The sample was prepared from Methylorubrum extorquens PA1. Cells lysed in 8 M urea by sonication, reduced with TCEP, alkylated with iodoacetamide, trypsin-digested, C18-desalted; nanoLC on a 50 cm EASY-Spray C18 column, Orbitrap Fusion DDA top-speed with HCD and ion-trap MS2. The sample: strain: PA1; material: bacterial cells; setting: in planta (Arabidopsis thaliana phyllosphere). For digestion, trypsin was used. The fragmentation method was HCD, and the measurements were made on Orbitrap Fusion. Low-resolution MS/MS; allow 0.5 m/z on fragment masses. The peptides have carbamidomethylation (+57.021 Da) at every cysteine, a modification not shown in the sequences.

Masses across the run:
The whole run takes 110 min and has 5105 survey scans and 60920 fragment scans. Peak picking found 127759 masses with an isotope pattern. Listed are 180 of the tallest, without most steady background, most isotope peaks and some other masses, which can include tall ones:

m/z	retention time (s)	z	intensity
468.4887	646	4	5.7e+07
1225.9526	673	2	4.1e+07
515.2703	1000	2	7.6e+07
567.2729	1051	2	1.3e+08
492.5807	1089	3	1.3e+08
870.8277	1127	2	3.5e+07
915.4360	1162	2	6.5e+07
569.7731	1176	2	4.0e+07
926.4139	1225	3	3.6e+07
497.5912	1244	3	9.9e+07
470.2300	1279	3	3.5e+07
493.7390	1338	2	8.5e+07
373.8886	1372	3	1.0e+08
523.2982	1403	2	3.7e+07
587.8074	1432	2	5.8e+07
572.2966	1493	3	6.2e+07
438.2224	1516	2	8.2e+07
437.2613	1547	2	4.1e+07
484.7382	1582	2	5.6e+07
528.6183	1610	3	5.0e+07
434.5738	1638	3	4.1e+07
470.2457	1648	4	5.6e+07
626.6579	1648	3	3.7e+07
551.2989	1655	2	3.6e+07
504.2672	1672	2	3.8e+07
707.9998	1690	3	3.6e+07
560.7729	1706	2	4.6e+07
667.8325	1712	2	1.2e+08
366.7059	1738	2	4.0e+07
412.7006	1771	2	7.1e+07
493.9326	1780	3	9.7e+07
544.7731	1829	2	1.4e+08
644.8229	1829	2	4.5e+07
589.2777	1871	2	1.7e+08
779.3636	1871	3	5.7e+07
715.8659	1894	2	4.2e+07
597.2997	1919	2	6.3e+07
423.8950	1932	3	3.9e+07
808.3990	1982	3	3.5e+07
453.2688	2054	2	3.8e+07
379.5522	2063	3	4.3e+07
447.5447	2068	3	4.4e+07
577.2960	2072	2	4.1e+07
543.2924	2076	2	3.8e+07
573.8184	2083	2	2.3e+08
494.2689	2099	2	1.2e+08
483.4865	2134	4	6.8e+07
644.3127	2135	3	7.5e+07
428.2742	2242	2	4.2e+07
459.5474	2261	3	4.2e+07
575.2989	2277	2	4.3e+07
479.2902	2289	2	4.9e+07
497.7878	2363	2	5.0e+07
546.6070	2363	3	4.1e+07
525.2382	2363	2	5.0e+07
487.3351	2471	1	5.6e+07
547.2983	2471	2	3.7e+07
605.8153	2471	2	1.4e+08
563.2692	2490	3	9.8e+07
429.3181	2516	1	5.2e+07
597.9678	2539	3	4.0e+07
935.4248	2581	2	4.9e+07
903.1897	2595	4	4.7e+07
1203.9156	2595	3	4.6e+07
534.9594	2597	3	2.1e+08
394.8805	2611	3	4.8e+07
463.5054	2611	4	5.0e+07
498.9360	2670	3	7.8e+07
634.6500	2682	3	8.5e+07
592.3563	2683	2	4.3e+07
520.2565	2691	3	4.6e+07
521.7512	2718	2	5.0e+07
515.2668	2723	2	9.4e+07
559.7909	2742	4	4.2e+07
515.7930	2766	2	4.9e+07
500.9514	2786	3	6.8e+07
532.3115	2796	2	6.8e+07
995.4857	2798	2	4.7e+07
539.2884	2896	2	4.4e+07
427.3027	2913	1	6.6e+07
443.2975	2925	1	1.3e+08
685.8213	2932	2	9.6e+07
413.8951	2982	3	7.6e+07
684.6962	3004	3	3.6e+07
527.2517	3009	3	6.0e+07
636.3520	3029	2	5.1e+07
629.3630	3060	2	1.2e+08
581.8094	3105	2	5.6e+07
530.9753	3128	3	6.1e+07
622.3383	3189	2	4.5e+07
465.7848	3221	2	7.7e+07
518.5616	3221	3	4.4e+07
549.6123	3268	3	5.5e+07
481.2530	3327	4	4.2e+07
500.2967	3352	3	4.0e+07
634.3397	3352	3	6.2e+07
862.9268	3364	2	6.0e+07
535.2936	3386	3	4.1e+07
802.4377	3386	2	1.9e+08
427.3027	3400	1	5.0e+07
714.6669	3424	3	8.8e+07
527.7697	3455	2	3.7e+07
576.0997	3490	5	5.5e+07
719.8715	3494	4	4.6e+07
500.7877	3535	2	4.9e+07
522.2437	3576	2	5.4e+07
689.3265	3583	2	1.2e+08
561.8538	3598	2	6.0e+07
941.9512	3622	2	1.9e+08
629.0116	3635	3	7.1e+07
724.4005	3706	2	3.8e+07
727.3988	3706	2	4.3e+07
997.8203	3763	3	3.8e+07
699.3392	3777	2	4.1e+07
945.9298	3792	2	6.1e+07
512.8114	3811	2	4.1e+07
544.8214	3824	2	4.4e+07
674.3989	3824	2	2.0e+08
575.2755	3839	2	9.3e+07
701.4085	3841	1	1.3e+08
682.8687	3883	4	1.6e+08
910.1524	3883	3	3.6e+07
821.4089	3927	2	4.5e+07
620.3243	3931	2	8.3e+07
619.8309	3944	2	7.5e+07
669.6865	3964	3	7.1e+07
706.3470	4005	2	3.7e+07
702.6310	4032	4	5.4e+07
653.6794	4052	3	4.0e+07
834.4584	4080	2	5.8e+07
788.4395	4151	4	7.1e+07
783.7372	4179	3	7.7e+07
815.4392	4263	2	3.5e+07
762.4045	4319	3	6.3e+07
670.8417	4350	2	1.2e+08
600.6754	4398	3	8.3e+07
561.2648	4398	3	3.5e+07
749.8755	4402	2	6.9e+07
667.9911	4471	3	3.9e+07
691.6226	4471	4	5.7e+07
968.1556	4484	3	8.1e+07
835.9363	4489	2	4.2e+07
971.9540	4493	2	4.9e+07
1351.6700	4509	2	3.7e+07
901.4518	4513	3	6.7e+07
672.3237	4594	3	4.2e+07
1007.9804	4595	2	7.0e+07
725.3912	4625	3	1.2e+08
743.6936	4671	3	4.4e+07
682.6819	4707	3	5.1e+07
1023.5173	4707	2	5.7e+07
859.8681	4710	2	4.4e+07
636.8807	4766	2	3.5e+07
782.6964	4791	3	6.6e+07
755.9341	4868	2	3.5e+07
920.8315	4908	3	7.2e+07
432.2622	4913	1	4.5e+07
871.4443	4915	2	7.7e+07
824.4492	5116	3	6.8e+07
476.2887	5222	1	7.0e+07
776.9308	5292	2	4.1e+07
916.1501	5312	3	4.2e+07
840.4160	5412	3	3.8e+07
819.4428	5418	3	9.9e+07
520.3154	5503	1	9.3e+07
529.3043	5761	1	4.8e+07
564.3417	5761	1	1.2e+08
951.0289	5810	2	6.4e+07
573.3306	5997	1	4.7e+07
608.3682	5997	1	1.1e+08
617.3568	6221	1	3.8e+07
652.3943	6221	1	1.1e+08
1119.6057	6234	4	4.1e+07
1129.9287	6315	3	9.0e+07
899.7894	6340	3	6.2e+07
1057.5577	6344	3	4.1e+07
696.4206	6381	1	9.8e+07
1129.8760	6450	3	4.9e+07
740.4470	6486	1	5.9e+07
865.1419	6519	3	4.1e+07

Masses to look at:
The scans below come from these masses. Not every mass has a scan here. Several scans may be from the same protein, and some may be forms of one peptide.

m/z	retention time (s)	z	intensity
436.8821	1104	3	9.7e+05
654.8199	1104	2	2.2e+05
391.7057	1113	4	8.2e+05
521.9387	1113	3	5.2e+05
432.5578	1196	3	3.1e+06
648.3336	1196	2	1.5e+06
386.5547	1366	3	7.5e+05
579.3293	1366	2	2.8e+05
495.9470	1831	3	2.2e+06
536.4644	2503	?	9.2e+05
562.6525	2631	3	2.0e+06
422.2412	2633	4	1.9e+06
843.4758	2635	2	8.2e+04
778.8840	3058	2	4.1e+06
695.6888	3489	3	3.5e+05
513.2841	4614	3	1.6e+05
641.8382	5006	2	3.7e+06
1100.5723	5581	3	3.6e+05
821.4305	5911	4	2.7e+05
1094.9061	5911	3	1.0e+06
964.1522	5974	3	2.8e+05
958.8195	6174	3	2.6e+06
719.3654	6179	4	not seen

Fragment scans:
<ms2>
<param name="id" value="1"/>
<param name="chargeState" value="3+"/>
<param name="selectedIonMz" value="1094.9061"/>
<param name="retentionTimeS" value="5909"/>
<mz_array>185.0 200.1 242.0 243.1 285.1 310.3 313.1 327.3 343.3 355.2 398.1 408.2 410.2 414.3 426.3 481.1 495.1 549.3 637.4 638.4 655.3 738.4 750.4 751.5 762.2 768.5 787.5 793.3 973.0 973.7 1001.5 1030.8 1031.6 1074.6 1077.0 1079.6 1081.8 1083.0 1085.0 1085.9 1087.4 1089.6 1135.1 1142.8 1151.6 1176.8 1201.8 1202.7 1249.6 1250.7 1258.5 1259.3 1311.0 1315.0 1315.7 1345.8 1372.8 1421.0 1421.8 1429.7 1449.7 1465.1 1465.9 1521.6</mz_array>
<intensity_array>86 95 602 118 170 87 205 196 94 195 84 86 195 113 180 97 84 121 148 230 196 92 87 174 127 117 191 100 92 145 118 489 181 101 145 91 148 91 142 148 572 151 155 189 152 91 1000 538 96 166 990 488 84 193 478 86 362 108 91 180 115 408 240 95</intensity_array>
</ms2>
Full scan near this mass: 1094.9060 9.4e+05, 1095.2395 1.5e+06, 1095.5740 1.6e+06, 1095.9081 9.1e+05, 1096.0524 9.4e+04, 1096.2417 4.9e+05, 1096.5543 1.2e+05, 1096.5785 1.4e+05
Candidate peptides:
* AGLLANDIITQIDEDQVQGLTLNQAVDKMR	good, 90%
From: Peptidase S41 (BK022_26465, A0A1S1NZK6, Methylorubrum extorquens)
Explained peaks:
m/z 242.0: b(3)
m/z 355.2: b(4)
m/z 408.2: b(5)-18
m/z 426.3: b(5)
m/z 549.3: y(4)
m/z 637.4: b(7)-18
m/z 655.3: b(7)
m/z 750.4: b(8)-18
m/z 751.5: b(8)-17
m/z 768.5: b(8)
m/z 973.0: y(17)^2
m/z 1030.8: y(18)^2
m/z 1074.6: y(9)
m/z 1087.4: y(19)^2
m/z 1201.8: y(21)^2
m/z 1258.5: y(22)^2
m/z 1315.0: y(23)^2
m/z 1345.8: y(12)
m/z 1449.7: b(14)-18
m/z 1465.1: y(26)^2
m/z 1521.6: y(27)^2

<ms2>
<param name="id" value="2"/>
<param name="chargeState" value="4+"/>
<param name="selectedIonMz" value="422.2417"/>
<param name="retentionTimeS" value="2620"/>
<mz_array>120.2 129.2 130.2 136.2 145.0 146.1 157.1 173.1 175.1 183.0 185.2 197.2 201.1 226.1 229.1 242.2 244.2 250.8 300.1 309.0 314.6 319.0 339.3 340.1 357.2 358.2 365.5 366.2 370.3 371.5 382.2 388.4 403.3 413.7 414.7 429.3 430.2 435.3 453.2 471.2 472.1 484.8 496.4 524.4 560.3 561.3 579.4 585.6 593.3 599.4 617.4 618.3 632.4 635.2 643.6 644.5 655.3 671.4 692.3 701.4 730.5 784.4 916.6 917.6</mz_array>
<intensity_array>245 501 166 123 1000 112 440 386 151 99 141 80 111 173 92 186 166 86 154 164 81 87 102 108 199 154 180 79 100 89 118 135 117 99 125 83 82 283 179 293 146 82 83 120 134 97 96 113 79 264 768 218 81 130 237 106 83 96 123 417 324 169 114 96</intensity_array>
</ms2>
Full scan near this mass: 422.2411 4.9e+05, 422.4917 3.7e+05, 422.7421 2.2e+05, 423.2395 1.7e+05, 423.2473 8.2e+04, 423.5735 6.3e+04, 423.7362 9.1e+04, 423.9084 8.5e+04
Candidate peptides:
* TAIDKLQGEIGGDKLK	firm, 99%
From: Peptidase S41 (BK022_26465, A0A1S1NZK6, Methylorubrum extorquens)
Explained peaks:
m/z 129.2: y(1)-18
m/z 145.0: a(2)
m/z 173.1: b(2)
m/z 366.2: y(7)^2
m/z 388.4: y(3)
m/z 560.3: y(5)
m/z 579.4: y(11)^2
m/z 599.4: y(6)-18
m/z 617.4: y(6)
m/z 618.3: y(6) M+1
m/z 643.6: y(12)^2
m/z 701.4: y(13)^2
m/z 730.5: y(7)
m/z 916.6: y(9)

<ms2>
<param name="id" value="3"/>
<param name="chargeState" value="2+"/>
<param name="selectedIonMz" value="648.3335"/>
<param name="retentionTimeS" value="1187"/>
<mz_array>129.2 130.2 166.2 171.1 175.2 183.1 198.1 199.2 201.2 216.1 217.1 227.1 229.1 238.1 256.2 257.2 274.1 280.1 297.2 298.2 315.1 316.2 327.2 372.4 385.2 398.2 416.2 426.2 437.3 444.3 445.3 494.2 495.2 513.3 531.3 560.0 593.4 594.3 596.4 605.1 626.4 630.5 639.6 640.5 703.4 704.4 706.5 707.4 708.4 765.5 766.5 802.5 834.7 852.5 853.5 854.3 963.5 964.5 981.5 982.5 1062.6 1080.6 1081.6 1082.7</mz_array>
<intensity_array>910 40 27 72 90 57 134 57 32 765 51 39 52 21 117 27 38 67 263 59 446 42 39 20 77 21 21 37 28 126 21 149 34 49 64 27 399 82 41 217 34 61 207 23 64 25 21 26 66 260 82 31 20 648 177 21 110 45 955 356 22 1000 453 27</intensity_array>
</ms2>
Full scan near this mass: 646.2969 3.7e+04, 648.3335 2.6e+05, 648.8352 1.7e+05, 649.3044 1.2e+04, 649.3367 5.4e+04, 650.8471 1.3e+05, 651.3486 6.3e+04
Candidate peptides:
* SKVESGDVGYVR	firm, 99%
From: Peptidase S41 (BK022_26465, A0A1S1NZK6, Methylorubrum extorquens)
Explained peaks:
m/z 175.2: y(1)
m/z 198.1: b(2)-18
m/z 216.1: b(2)
m/z 256.2: y(2)-18
m/z 274.1: y(2)
m/z 297.2: b(3)-18
m/z 315.1: b(3)
m/z 416.2: a(4)
m/z 426.2: b(4)-18
m/z 437.3: y(3)
m/z 444.3: b(4)
m/z 445.3: b(4) M+1
m/z 494.2: y(4)
m/z 495.2: y(4) M+1
m/z 513.3: b(5)-18
m/z 531.3: b(5)
m/z 593.4: y(5)
m/z 594.3: y(5) M+1
m/z 605.1: y(11)^2
m/z 639.6: precursor-18^2
m/z 703.4: b(7)
m/z 704.4: b(7) M+1
m/z 708.4: y(6)
m/z 765.5: y(7)
m/z 766.5: y(7) M+1
m/z 802.5: b(8)
m/z 852.5: y(8)
m/z 853.5: y(8) M+1
m/z 963.5: y(9)-18
m/z 981.5: y(9)
m/z 982.5: y(9) M+1
m/z 1062.6: y(10)-18
m/z 1080.6: y(10)
m/z 1081.6: y(10) M+1

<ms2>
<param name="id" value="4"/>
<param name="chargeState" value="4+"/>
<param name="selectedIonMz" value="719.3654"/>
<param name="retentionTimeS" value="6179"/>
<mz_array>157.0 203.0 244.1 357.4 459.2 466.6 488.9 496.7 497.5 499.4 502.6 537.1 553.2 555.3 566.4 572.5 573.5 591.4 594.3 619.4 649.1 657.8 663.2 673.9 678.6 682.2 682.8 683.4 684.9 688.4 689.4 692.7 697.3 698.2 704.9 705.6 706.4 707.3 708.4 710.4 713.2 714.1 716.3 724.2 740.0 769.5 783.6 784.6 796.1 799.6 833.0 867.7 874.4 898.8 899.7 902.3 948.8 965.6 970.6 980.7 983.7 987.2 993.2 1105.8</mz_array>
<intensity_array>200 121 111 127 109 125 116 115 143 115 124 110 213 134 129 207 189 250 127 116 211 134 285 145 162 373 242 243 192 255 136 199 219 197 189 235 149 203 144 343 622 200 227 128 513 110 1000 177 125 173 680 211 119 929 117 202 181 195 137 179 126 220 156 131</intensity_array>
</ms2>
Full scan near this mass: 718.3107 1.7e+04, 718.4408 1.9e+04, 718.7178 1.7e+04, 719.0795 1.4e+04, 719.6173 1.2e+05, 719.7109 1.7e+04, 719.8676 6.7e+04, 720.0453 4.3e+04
Candidate peptides:
* NNPGGLLDQAVMVSDAFLDRGEIVSTR	good, 90%
From: Peptidase S41 (BK022_26465, A0A1S1NZK6, Methylorubrum extorquens)
Explained peaks:
m/z 553.2: b(6)
m/z 682.2: y(12)^2
m/z 740.0: y(13)^2
m/z 783.6: y(14)^2
m/z 833.0: y(15)^2
m/z 898.8: y(16)^2
m/z 970.6: b(19)-18^2
m/z 983.7: y(18)^2

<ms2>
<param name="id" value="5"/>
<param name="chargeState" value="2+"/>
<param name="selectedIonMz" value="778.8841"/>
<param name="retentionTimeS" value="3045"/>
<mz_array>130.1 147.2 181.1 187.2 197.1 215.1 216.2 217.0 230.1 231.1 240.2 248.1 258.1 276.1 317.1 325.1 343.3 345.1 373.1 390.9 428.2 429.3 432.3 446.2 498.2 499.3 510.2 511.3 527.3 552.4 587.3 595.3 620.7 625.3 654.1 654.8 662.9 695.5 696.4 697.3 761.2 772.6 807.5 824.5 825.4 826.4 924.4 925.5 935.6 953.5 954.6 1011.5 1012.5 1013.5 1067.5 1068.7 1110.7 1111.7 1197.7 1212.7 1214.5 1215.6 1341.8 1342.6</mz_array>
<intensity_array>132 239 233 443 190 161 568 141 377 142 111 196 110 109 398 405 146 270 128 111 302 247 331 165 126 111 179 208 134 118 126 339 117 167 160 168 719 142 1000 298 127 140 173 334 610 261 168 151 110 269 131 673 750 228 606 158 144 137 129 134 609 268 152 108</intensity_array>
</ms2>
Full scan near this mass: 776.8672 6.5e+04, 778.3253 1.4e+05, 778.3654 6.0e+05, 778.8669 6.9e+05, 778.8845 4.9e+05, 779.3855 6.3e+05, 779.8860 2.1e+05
Candidate peptides:
* LTQFNEQTYDGLK	firm, 99%
From: Peptidase S41 (BK022_26465, A0A1S1NZK6, Methylorubrum extorquens)
Explained peaks:
m/z 130.1: y(1)-17
m/z 147.2: y(1)
m/z 187.2: a(2)
m/z 197.1: b(2)-18
m/z 215.1: b(2)
m/z 317.1: y(3)
m/z 325.1: b(3)-18
m/z 343.3: b(3)
m/z 432.3: y(4)
m/z 587.3: b(5)-17
m/z 595.3: y(5)
m/z 696.4: y(6)
m/z 697.3: y(6) M+1
m/z 824.5: y(7)
m/z 953.5: y(8)
m/z 954.6: y(8) M+1
m/z 1067.5: y(9)
m/z 1068.7: y(9) M+1
m/z 1214.5: y(10)
m/z 1215.6: y(10) M+1
m/z 1342.6: y(11)

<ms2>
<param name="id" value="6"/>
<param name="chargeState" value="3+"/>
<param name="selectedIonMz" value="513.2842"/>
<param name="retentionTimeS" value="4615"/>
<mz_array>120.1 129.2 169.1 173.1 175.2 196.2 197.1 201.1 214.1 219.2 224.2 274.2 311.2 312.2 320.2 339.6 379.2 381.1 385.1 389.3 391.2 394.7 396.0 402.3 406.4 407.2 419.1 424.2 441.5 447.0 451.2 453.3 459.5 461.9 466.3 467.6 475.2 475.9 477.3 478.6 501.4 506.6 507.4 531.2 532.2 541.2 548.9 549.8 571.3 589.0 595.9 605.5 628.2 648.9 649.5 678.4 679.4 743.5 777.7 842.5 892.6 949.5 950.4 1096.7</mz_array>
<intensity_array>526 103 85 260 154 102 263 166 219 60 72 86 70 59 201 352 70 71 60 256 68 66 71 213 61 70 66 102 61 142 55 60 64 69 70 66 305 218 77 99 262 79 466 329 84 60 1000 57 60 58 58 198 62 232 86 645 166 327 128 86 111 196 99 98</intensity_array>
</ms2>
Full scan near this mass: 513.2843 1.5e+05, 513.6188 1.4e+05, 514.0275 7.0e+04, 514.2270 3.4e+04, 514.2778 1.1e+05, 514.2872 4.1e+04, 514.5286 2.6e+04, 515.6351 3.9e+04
Candidate peptides:
* QLSLFGDVFEKVR	firm, 99%
From: Peptidase S41 (BK022_26465, A0A1S1NZK6, Methylorubrum extorquens)
Explained peaks:
m/z 120.1: immonium F
m/z 175.2: y(1)
m/z 224.2: b(2)-18
m/z 274.2: y(2)
m/z 311.2: b(3)-18
m/z 339.6: y(5)^2
m/z 389.3: y(6)^2
m/z 402.3: y(3)
m/z 424.2: b(4)-18
m/z 447.0: y(7)^2
m/z 466.3: y(8)-18^2
m/z 475.2: y(8)^2
m/z 507.4: precursor-18^3
m/z 531.2: y(4)
m/z 532.2: y(4) M+1
m/z 548.9: y(9)^2
m/z 571.3: b(5)-18
m/z 605.5: y(10)^2
m/z 648.9: y(11)^2
m/z 678.4: y(5)
m/z 679.4: y(5) M+1
m/z 842.5: b(8)-18
m/z 892.6: y(7)
m/z 949.5: y(8)
m/z 950.4: y(8) M+1
m/z 1096.7: y(9)

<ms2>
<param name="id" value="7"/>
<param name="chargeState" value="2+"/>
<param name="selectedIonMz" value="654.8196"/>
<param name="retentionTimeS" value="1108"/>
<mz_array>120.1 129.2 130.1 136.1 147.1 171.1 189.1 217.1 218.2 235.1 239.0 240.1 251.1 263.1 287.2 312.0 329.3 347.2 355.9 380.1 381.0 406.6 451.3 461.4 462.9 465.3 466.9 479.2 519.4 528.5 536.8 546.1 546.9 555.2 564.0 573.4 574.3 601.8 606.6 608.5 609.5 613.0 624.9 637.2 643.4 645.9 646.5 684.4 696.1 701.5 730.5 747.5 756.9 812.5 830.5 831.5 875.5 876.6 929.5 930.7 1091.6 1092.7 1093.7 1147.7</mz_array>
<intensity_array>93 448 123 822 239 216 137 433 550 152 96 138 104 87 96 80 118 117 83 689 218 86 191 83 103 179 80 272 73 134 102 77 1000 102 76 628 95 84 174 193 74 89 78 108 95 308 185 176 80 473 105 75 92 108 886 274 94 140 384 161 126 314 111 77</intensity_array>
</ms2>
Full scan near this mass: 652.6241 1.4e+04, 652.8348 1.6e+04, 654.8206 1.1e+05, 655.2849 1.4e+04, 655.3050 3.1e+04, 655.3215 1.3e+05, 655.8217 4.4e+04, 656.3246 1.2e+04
Candidate peptides:
* TDYVEKPEEAK	firm, 99%
From: Peptidase S41 (BK022_26465, A0A1S1NZK6, Methylorubrum extorquens)
Explained peaks:
m/z 129.2: y(1)-18
m/z 136.1: immonium Y
m/z 147.1: y(1)
m/z 189.1: a(2)
m/z 217.1: b(2)
m/z 218.2: y(2)
m/z 287.2: y(5)^2
m/z 347.2: y(3)
m/z 380.1: b(3)
m/z 381.0: b(3) M+1
m/z 451.3: a(4)
m/z 465.3: y(8)^2
m/z 479.2: b(4)
m/z 546.1: b(9)^2
m/z 546.9: y(9)^2
m/z 573.4: y(5)
m/z 574.3: y(5) M+1
m/z 645.9: precursor-18^2
m/z 701.5: y(6)
m/z 830.5: y(7)
m/z 831.5: y(7) M+1
m/z 929.5: y(8)
m/z 1091.6: b(9)
m/z 1092.7: y(9)
m/z 1093.7: y(9) M+1

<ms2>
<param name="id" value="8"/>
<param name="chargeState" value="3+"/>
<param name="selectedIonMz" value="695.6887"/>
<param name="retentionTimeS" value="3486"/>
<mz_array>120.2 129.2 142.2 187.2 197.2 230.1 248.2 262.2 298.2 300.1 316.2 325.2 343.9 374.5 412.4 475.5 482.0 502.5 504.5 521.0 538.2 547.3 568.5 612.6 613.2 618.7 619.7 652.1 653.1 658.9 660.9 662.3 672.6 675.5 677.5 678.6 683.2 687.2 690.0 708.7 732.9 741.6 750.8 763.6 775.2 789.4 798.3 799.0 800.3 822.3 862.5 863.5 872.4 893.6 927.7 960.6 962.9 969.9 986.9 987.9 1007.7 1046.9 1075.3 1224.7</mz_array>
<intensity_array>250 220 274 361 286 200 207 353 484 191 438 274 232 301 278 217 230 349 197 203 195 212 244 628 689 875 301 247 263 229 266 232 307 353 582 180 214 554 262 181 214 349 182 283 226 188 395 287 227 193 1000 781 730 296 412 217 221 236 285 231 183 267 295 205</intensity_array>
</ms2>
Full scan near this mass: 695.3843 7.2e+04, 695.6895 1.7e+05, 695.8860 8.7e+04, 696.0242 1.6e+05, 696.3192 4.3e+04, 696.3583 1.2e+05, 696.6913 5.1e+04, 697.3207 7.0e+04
Against scan 5, the neutral mass is about 528.29 Da heavier. Shifted by that mass: that scan's y(1) to 675.5 (y(6) here), y(4) to 960.6 (y(9) here), y(6) to 1224.7 (y(11) here).
Candidate peptides:
* LTQFNEQTYDGLKTAIDK	firm, 99%
From: Peptidase S41 (BK022_26465, A0A1S1NZK6, Methylorubrum extorquens)
Explained peaks:
m/z 120.2: immonium F
m/z 187.2: a(2)
m/z 197.2: b(2)-18
m/z 262.2: y(2)
m/z 325.2: b(3)-18
m/z 547.3: y(5)
m/z 613.2: y(11)^2
m/z 675.5: y(6)
m/z 690.0: precursor-18^3
m/z 741.6: y(13)^2
m/z 798.3: y(14)^2
m/z 872.4: y(15)^2
m/z 960.6: y(9)
m/z 969.9: b(17)^2
m/z 986.9: y(17)^2
m/z 1224.7: y(11)

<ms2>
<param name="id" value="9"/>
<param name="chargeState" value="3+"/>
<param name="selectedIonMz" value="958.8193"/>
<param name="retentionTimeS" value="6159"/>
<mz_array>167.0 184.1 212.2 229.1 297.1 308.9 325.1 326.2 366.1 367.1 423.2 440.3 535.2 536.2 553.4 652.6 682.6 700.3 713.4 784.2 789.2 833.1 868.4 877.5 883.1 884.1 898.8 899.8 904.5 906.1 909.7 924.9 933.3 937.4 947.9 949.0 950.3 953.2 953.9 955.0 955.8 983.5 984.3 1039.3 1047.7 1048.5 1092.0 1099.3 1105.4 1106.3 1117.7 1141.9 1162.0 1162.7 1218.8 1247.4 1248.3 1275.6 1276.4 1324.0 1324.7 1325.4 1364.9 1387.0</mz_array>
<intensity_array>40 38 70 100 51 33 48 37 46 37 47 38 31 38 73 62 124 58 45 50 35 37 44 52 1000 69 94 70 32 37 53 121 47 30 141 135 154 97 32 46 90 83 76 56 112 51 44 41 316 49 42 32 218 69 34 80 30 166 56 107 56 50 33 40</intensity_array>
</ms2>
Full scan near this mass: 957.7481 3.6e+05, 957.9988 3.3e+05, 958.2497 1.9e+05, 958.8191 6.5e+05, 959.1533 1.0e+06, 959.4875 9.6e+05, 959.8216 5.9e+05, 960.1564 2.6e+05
Same neutral mass as scan 4, at another charge and at about the same time. Shared peaks include that scan's b(6), y(12)^2, y(15)^2, y(16)^2 and y(18)^2.
Candidate peptides:
* NNPGGLLDQAVMVSDAFLDRGEIVSTR	good, 90%
From: Peptidase S41 (BK022_26465, A0A1S1NZK6, Methylorubrum extorquens)
Explained peaks:
m/z 229.1: b(2)
m/z 366.1: b(4)-17
m/z 423.2: b(5)-17
m/z 440.3: b(5)
m/z 535.2: b(6)-18
m/z 536.2: b(6)-17
m/z 553.4: b(6)
m/z 682.6: y(12)^2
m/z 833.1: y(15)^2
m/z 883.1: y(25)^3
m/z 898.8: y(16)^2
m/z 947.9: y(17)^2
m/z 953.2: precursor-18^3
m/z 983.5: y(18)^2
m/z 1047.7: y(19)^2
m/z 1105.4: y(20)^2
m/z 1162.0: y(21)^2
m/z 1275.6: y(24)^2 or y(11)-17
m/z 1324.0: y(25)^2

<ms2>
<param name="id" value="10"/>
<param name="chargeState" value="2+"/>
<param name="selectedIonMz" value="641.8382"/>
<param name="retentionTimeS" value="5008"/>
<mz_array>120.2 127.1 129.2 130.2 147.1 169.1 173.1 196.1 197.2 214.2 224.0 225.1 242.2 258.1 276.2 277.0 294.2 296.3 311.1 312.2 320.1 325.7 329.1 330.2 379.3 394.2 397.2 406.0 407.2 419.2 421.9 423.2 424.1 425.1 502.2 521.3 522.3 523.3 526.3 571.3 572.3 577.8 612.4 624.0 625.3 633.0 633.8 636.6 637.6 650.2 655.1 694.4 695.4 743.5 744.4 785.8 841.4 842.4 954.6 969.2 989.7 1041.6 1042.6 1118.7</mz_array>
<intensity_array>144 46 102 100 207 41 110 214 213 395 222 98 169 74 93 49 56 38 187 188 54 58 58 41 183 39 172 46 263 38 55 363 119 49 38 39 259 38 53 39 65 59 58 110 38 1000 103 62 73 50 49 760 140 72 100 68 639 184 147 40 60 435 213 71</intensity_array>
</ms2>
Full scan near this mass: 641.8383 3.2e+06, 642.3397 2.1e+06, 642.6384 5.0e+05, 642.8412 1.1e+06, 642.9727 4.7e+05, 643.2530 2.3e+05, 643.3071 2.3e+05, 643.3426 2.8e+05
Against scan 6, this peptide measures about 255.17 Da lighter. Moved by the same mass: that scan's y(3) to 147.1 (y(1) here), y(4) to 276.2 (y(2) here), y(5) to 423.2 (y(3) here), y(8) to 694.4 (y(6) here), y(9) to 841.4 (y(7) here).
Candidate peptides:
* QLSLFGDVFEK	firm, 99%
From: Peptidase S41 (BK022_26465, A0A1S1NZK6, Methylorubrum extorquens)
Explained peaks:
m/z 120.2: immonium F
m/z 129.2: y(1)-18
m/z 147.1: y(1)
m/z 214.2: a(2)
m/z 224.0: b(2)-18
m/z 242.2: b(2)
m/z 276.2: y(2)
m/z 311.1: b(3)-18
m/z 312.2: b(3)-17
m/z 329.1: b(3)
m/z 423.2: y(3)
m/z 424.1: y(3) M+1
m/z 521.3: y(9)^2
m/z 522.3: y(4)
m/z 523.3: y(4) M+1
m/z 571.3: b(5)-18
m/z 572.3: b(5)-17
m/z 577.8: y(10)^2
m/z 633.0: precursor-18^2
m/z 694.4: y(6)
m/z 695.4: y(6) M+1
m/z 743.5: b(7)-18
m/z 744.4: b(7)-17
m/z 841.4: y(7)
m/z 954.6: y(8)
m/z 989.7: b(9)-18
m/z 1041.6: y(9)
m/z 1042.6: y(9) M+1

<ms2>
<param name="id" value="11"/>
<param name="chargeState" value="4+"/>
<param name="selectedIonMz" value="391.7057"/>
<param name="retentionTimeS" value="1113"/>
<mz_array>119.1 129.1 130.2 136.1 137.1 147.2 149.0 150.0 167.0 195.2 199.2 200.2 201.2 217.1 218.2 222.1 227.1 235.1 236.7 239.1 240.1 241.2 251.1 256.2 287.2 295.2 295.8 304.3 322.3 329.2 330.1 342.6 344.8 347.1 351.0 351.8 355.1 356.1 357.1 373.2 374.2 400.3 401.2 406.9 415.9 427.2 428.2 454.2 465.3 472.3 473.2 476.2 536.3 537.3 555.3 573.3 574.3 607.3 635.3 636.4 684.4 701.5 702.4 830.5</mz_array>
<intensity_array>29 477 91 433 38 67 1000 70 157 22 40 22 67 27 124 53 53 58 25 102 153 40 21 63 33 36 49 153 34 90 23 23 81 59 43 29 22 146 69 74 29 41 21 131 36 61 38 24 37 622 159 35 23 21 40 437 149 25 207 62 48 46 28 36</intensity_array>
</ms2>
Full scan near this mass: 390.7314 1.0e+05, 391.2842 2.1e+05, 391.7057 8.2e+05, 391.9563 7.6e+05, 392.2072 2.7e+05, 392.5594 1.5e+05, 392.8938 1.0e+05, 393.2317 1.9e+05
Against scan 7, the neutral mass is about 255.17 Da heavier. Recurring here: that scan's y(1), y(2), y(3), y(5), y(7) and y(8)^2. Shifted by that mass: scan 7's b(2) to 472.3 (b(4) here), b(3) to 635.3 (b(5) here).
Candidate peptides:
* VRTDYVEKPEEAK	firm, 99%
From: Peptidase S41 (BK022_26465, A0A1S1NZK6, Methylorubrum extorquens)
Explained peaks:
m/z 136.1: immonium Y
m/z 147.2: y(1)
m/z 218.2: y(2)
m/z 239.1: b(2)-17 or y(4)^2
m/z 256.2: b(2)
m/z 329.2: y(3)-18 or a(3)
m/z 347.1: y(3)
m/z 406.9: y(7)-18^2 or b(10)^3
m/z 415.9: y(7)^2
m/z 454.2: b(4)-18
m/z 465.3: y(8)^2
m/z 472.3: b(4)
m/z 473.2: b(4) M+1
m/z 476.2: y(4)
m/z 555.3: y(5)-18
m/z 573.3: y(5)
m/z 574.3: y(5) M+1
m/z 635.3: b(5)
m/z 636.4: b(5) M+1
m/z 830.5: y(7)

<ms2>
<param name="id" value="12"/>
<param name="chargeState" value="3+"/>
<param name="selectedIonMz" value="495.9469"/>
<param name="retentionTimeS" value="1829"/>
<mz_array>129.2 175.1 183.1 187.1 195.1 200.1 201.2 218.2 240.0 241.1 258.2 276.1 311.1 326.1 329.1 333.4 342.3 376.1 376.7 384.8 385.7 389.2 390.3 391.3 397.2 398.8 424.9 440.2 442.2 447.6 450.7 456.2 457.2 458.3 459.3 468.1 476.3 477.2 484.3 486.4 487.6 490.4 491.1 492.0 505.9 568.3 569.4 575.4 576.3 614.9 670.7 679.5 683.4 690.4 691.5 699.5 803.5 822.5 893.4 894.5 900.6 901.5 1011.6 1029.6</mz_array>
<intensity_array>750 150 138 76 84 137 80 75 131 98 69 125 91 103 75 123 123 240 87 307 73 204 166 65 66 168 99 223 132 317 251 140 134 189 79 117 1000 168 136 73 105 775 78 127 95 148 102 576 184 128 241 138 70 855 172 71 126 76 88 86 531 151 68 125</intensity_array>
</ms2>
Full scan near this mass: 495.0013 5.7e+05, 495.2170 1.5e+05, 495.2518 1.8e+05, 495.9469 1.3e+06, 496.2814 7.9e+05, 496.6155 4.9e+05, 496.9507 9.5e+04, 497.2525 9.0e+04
Candidate peptides:
* KEAKEPLDVSLTR	firm, 99%
From: Peptidase S41 (BK022_26465, A0A1S1NZK6, Methylorubrum extorquens)
Explained peaks:
m/z 175.1: y(1)
m/z 195.1: y(3)^2
m/z 276.1: y(2)
m/z 311.1: b(3)-18
m/z 329.1: b(3)
m/z 333.4: b(6)-18^2
m/z 342.3: b(6)^2
m/z 389.2: y(3)
m/z 398.8: b(7)^2
m/z 450.7: y(8)^2
m/z 456.2: b(8)^2
m/z 458.3: y(4)-18
m/z 476.3: y(4)
m/z 477.2: y(4) M+1
m/z 505.9: b(9)^2
m/z 568.3: b(5)-18
m/z 575.4: y(5)
m/z 576.3: y(5) M+1
m/z 614.9: y(11)^2
m/z 679.5: y(12)^2
m/z 683.4: b(6)
m/z 690.4: y(6)
m/z 691.5: y(6) M+1
m/z 803.5: y(7)
m/z 900.6: y(8)
m/z 901.5: y(8) M+1
m/z 1011.6: y(9)-18
m/z 1029.6: y(9)

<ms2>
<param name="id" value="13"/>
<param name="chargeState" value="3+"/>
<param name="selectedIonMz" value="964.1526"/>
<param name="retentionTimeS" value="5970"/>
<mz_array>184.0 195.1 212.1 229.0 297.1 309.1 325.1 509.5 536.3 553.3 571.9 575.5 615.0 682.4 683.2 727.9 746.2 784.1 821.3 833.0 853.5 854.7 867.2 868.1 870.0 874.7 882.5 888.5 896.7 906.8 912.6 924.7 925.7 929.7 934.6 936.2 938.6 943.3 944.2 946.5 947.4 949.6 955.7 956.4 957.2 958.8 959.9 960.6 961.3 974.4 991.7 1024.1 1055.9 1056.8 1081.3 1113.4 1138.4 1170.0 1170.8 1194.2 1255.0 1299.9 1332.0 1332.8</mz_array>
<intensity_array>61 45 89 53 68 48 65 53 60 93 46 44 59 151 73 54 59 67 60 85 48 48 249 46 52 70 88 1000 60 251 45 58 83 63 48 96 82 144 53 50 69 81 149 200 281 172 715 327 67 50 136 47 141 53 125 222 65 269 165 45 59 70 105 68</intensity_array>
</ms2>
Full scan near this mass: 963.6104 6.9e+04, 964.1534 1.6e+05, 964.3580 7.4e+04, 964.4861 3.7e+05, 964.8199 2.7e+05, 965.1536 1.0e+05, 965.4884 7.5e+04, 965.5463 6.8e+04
Against scan 9, the neutral mass is about 16.00 Da heavier. Shared peaks include scan 9's b(2), b(6), y(12)^2 and y(15)^2. Moved by the same mass, divided by the ion's charge: that scan's y(16)^2 to 906.8, y(17)^2 to 956.4, y(18)^2 to 991.7, y(19)^2 to 1055.9, y(20)^2 to 1113.4.
Candidate peptides:
* NNPGGLLDQAVM[Oxidation]VSDAFLDRGEIVSTR	good, 90%
From: Peptidase S41 (BK022_26465, A0A1S1NZK6, Methylorubrum extorquens)
Explained peaks:
m/z 212.1: b(2)-17
m/z 229.0: b(2)
m/z 309.1: b(3)-17
m/z 536.3: b(6)-17
m/z 553.3: b(6)
m/z 575.5: y(5)
m/z 682.4: y(12)^2
m/z 833.0: y(15)^2
m/z 888.5: y(25)^3
m/z 906.8: y(16)^2
m/z 956.4: y(17)^2
m/z 991.7: y(18)^2
m/z 1055.9: y(19)^2
m/z 1113.4: y(20)^2
m/z 1170.0: y(21)^2
m/z 1255.0: y(23)^2
m/z 1332.0: y(25)^2

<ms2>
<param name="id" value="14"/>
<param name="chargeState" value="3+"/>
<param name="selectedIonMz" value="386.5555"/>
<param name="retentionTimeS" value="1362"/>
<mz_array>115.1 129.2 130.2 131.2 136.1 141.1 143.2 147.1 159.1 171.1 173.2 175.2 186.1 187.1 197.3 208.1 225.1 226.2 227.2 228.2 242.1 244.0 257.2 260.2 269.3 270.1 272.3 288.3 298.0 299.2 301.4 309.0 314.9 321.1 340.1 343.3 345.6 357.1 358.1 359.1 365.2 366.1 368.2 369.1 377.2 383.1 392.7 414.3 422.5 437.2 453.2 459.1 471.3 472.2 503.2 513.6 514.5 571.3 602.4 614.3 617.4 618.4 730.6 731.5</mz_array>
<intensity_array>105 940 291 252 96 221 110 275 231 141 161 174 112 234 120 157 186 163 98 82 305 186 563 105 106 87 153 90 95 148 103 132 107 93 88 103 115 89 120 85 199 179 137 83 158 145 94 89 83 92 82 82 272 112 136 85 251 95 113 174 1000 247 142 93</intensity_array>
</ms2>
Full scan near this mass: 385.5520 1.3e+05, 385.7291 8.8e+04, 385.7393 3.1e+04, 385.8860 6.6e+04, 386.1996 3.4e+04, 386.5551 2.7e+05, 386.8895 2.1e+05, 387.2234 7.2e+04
Candidate peptides:
* LQGEIGGDKLK	firm, 99%
From: Peptidase S41 (BK022_26465, A0A1S1NZK6, Methylorubrum extorquens)
Explained peaks:
m/z 129.2: y(1)-18
m/z 147.1: y(1)
m/z 242.1: b(2)
m/z 260.2: y(2)
m/z 299.2: b(3)
m/z 503.2: y(4)
m/z 617.4: y(6)
m/z 618.4: y(6) M+1
m/z 730.6: y(7)

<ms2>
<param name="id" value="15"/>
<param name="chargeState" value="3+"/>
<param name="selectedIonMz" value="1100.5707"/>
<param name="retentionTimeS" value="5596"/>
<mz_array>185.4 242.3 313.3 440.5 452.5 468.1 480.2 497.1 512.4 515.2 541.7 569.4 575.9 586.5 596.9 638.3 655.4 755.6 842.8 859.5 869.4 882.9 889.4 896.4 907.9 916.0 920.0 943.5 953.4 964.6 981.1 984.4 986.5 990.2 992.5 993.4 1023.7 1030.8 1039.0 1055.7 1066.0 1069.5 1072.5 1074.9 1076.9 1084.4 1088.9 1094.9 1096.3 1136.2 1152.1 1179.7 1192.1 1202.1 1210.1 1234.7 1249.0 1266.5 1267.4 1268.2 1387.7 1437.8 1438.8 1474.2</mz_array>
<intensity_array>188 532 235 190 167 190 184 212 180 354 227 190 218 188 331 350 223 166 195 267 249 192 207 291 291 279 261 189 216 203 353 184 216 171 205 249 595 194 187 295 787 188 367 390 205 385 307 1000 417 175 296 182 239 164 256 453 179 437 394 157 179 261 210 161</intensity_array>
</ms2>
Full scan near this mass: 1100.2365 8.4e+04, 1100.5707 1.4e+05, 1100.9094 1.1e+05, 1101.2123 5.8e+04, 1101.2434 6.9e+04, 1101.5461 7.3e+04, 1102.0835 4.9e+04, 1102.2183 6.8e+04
Candidate peptides: unknown

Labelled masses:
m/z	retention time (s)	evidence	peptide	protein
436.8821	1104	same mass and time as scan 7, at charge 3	TDYVEKPEEAK	Peptidase S41 (A0A1S1NZK6)
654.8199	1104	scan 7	TDYVEKPEEAK	Peptidase S41 (A0A1S1NZK6)
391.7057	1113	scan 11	VRTDYVEKPEEAK	Peptidase S41 (A0A1S1NZK6)
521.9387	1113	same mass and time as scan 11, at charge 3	VRTDYVEKPEEAK	Peptidase S41 (A0A1S1NZK6)
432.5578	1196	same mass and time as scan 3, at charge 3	SKVESGDVGYVR	Peptidase S41 (A0A1S1NZK6)
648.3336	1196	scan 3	SKVESGDVGYVR	Peptidase S41 (A0A1S1NZK6)
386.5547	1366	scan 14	LQGEIGGDKLK	Peptidase S41 (A0A1S1NZK6)
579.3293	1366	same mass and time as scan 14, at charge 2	LQGEIGGDKLK	Peptidase S41 (A0A1S1NZK6)
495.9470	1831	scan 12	KEAKEPLDVSLTR	Peptidase S41 (A0A1S1NZK6)
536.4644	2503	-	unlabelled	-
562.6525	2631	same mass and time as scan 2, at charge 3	TAIDKLQGEIGGDKLK	Peptidase S41 (A0A1S1NZK6)
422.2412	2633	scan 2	TAIDKLQGEIGGDKLK	Peptidase S41 (A0A1S1NZK6)
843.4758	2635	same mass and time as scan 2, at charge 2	TAIDKLQGEIGGDKLK	Peptidase S41 (A0A1S1NZK6)
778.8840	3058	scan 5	LTQFNEQTYDGLK	Peptidase S41 (A0A1S1NZK6)
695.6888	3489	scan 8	LTQFNEQTYDGLKTAIDK	Peptidase S41 (A0A1S1NZK6)
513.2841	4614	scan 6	QLSLFGDVFEKVR	Peptidase S41 (A0A1S1NZK6)
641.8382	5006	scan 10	QLSLFGDVFEK	Peptidase S41 (A0A1S1NZK6)
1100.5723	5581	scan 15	unlabelled	-
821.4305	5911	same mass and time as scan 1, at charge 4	AGLLANDIITQIDEDQVQGLTLNQAVDKMR	Peptidase S41 (A0A1S1NZK6)
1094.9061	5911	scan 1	AGLLANDIITQIDEDQVQGLTLNQAVDKMR	Peptidase S41 (A0A1S1NZK6)
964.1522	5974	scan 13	NNPGGLLDQAVM[Oxidation]VSDAFLDRGEIVSTR	Peptidase S41 (A0A1S1NZK6)
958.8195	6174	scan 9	NNPGGLLDQAVMVSDAFLDRGEIVSTR	Peptidase S41 (A0A1S1NZK6)
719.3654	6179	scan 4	NNPGGLLDQAVMVSDAFLDRGEIVSTR	Peptidase S41 (A0A1S1NZK6)

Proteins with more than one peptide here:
- Scans 1, 2, 3, 4, 5, 6, 7, 8, 9, 10, 11, 12, 13 and 14: 12 peptides of Peptidase S41 (BK022_26465, A0A1S1NZK6, Methylorubrum extorquens). These scans cover residues 42-65, 129-158, 172-184, 194-234 and 242-268 of its 440 residues.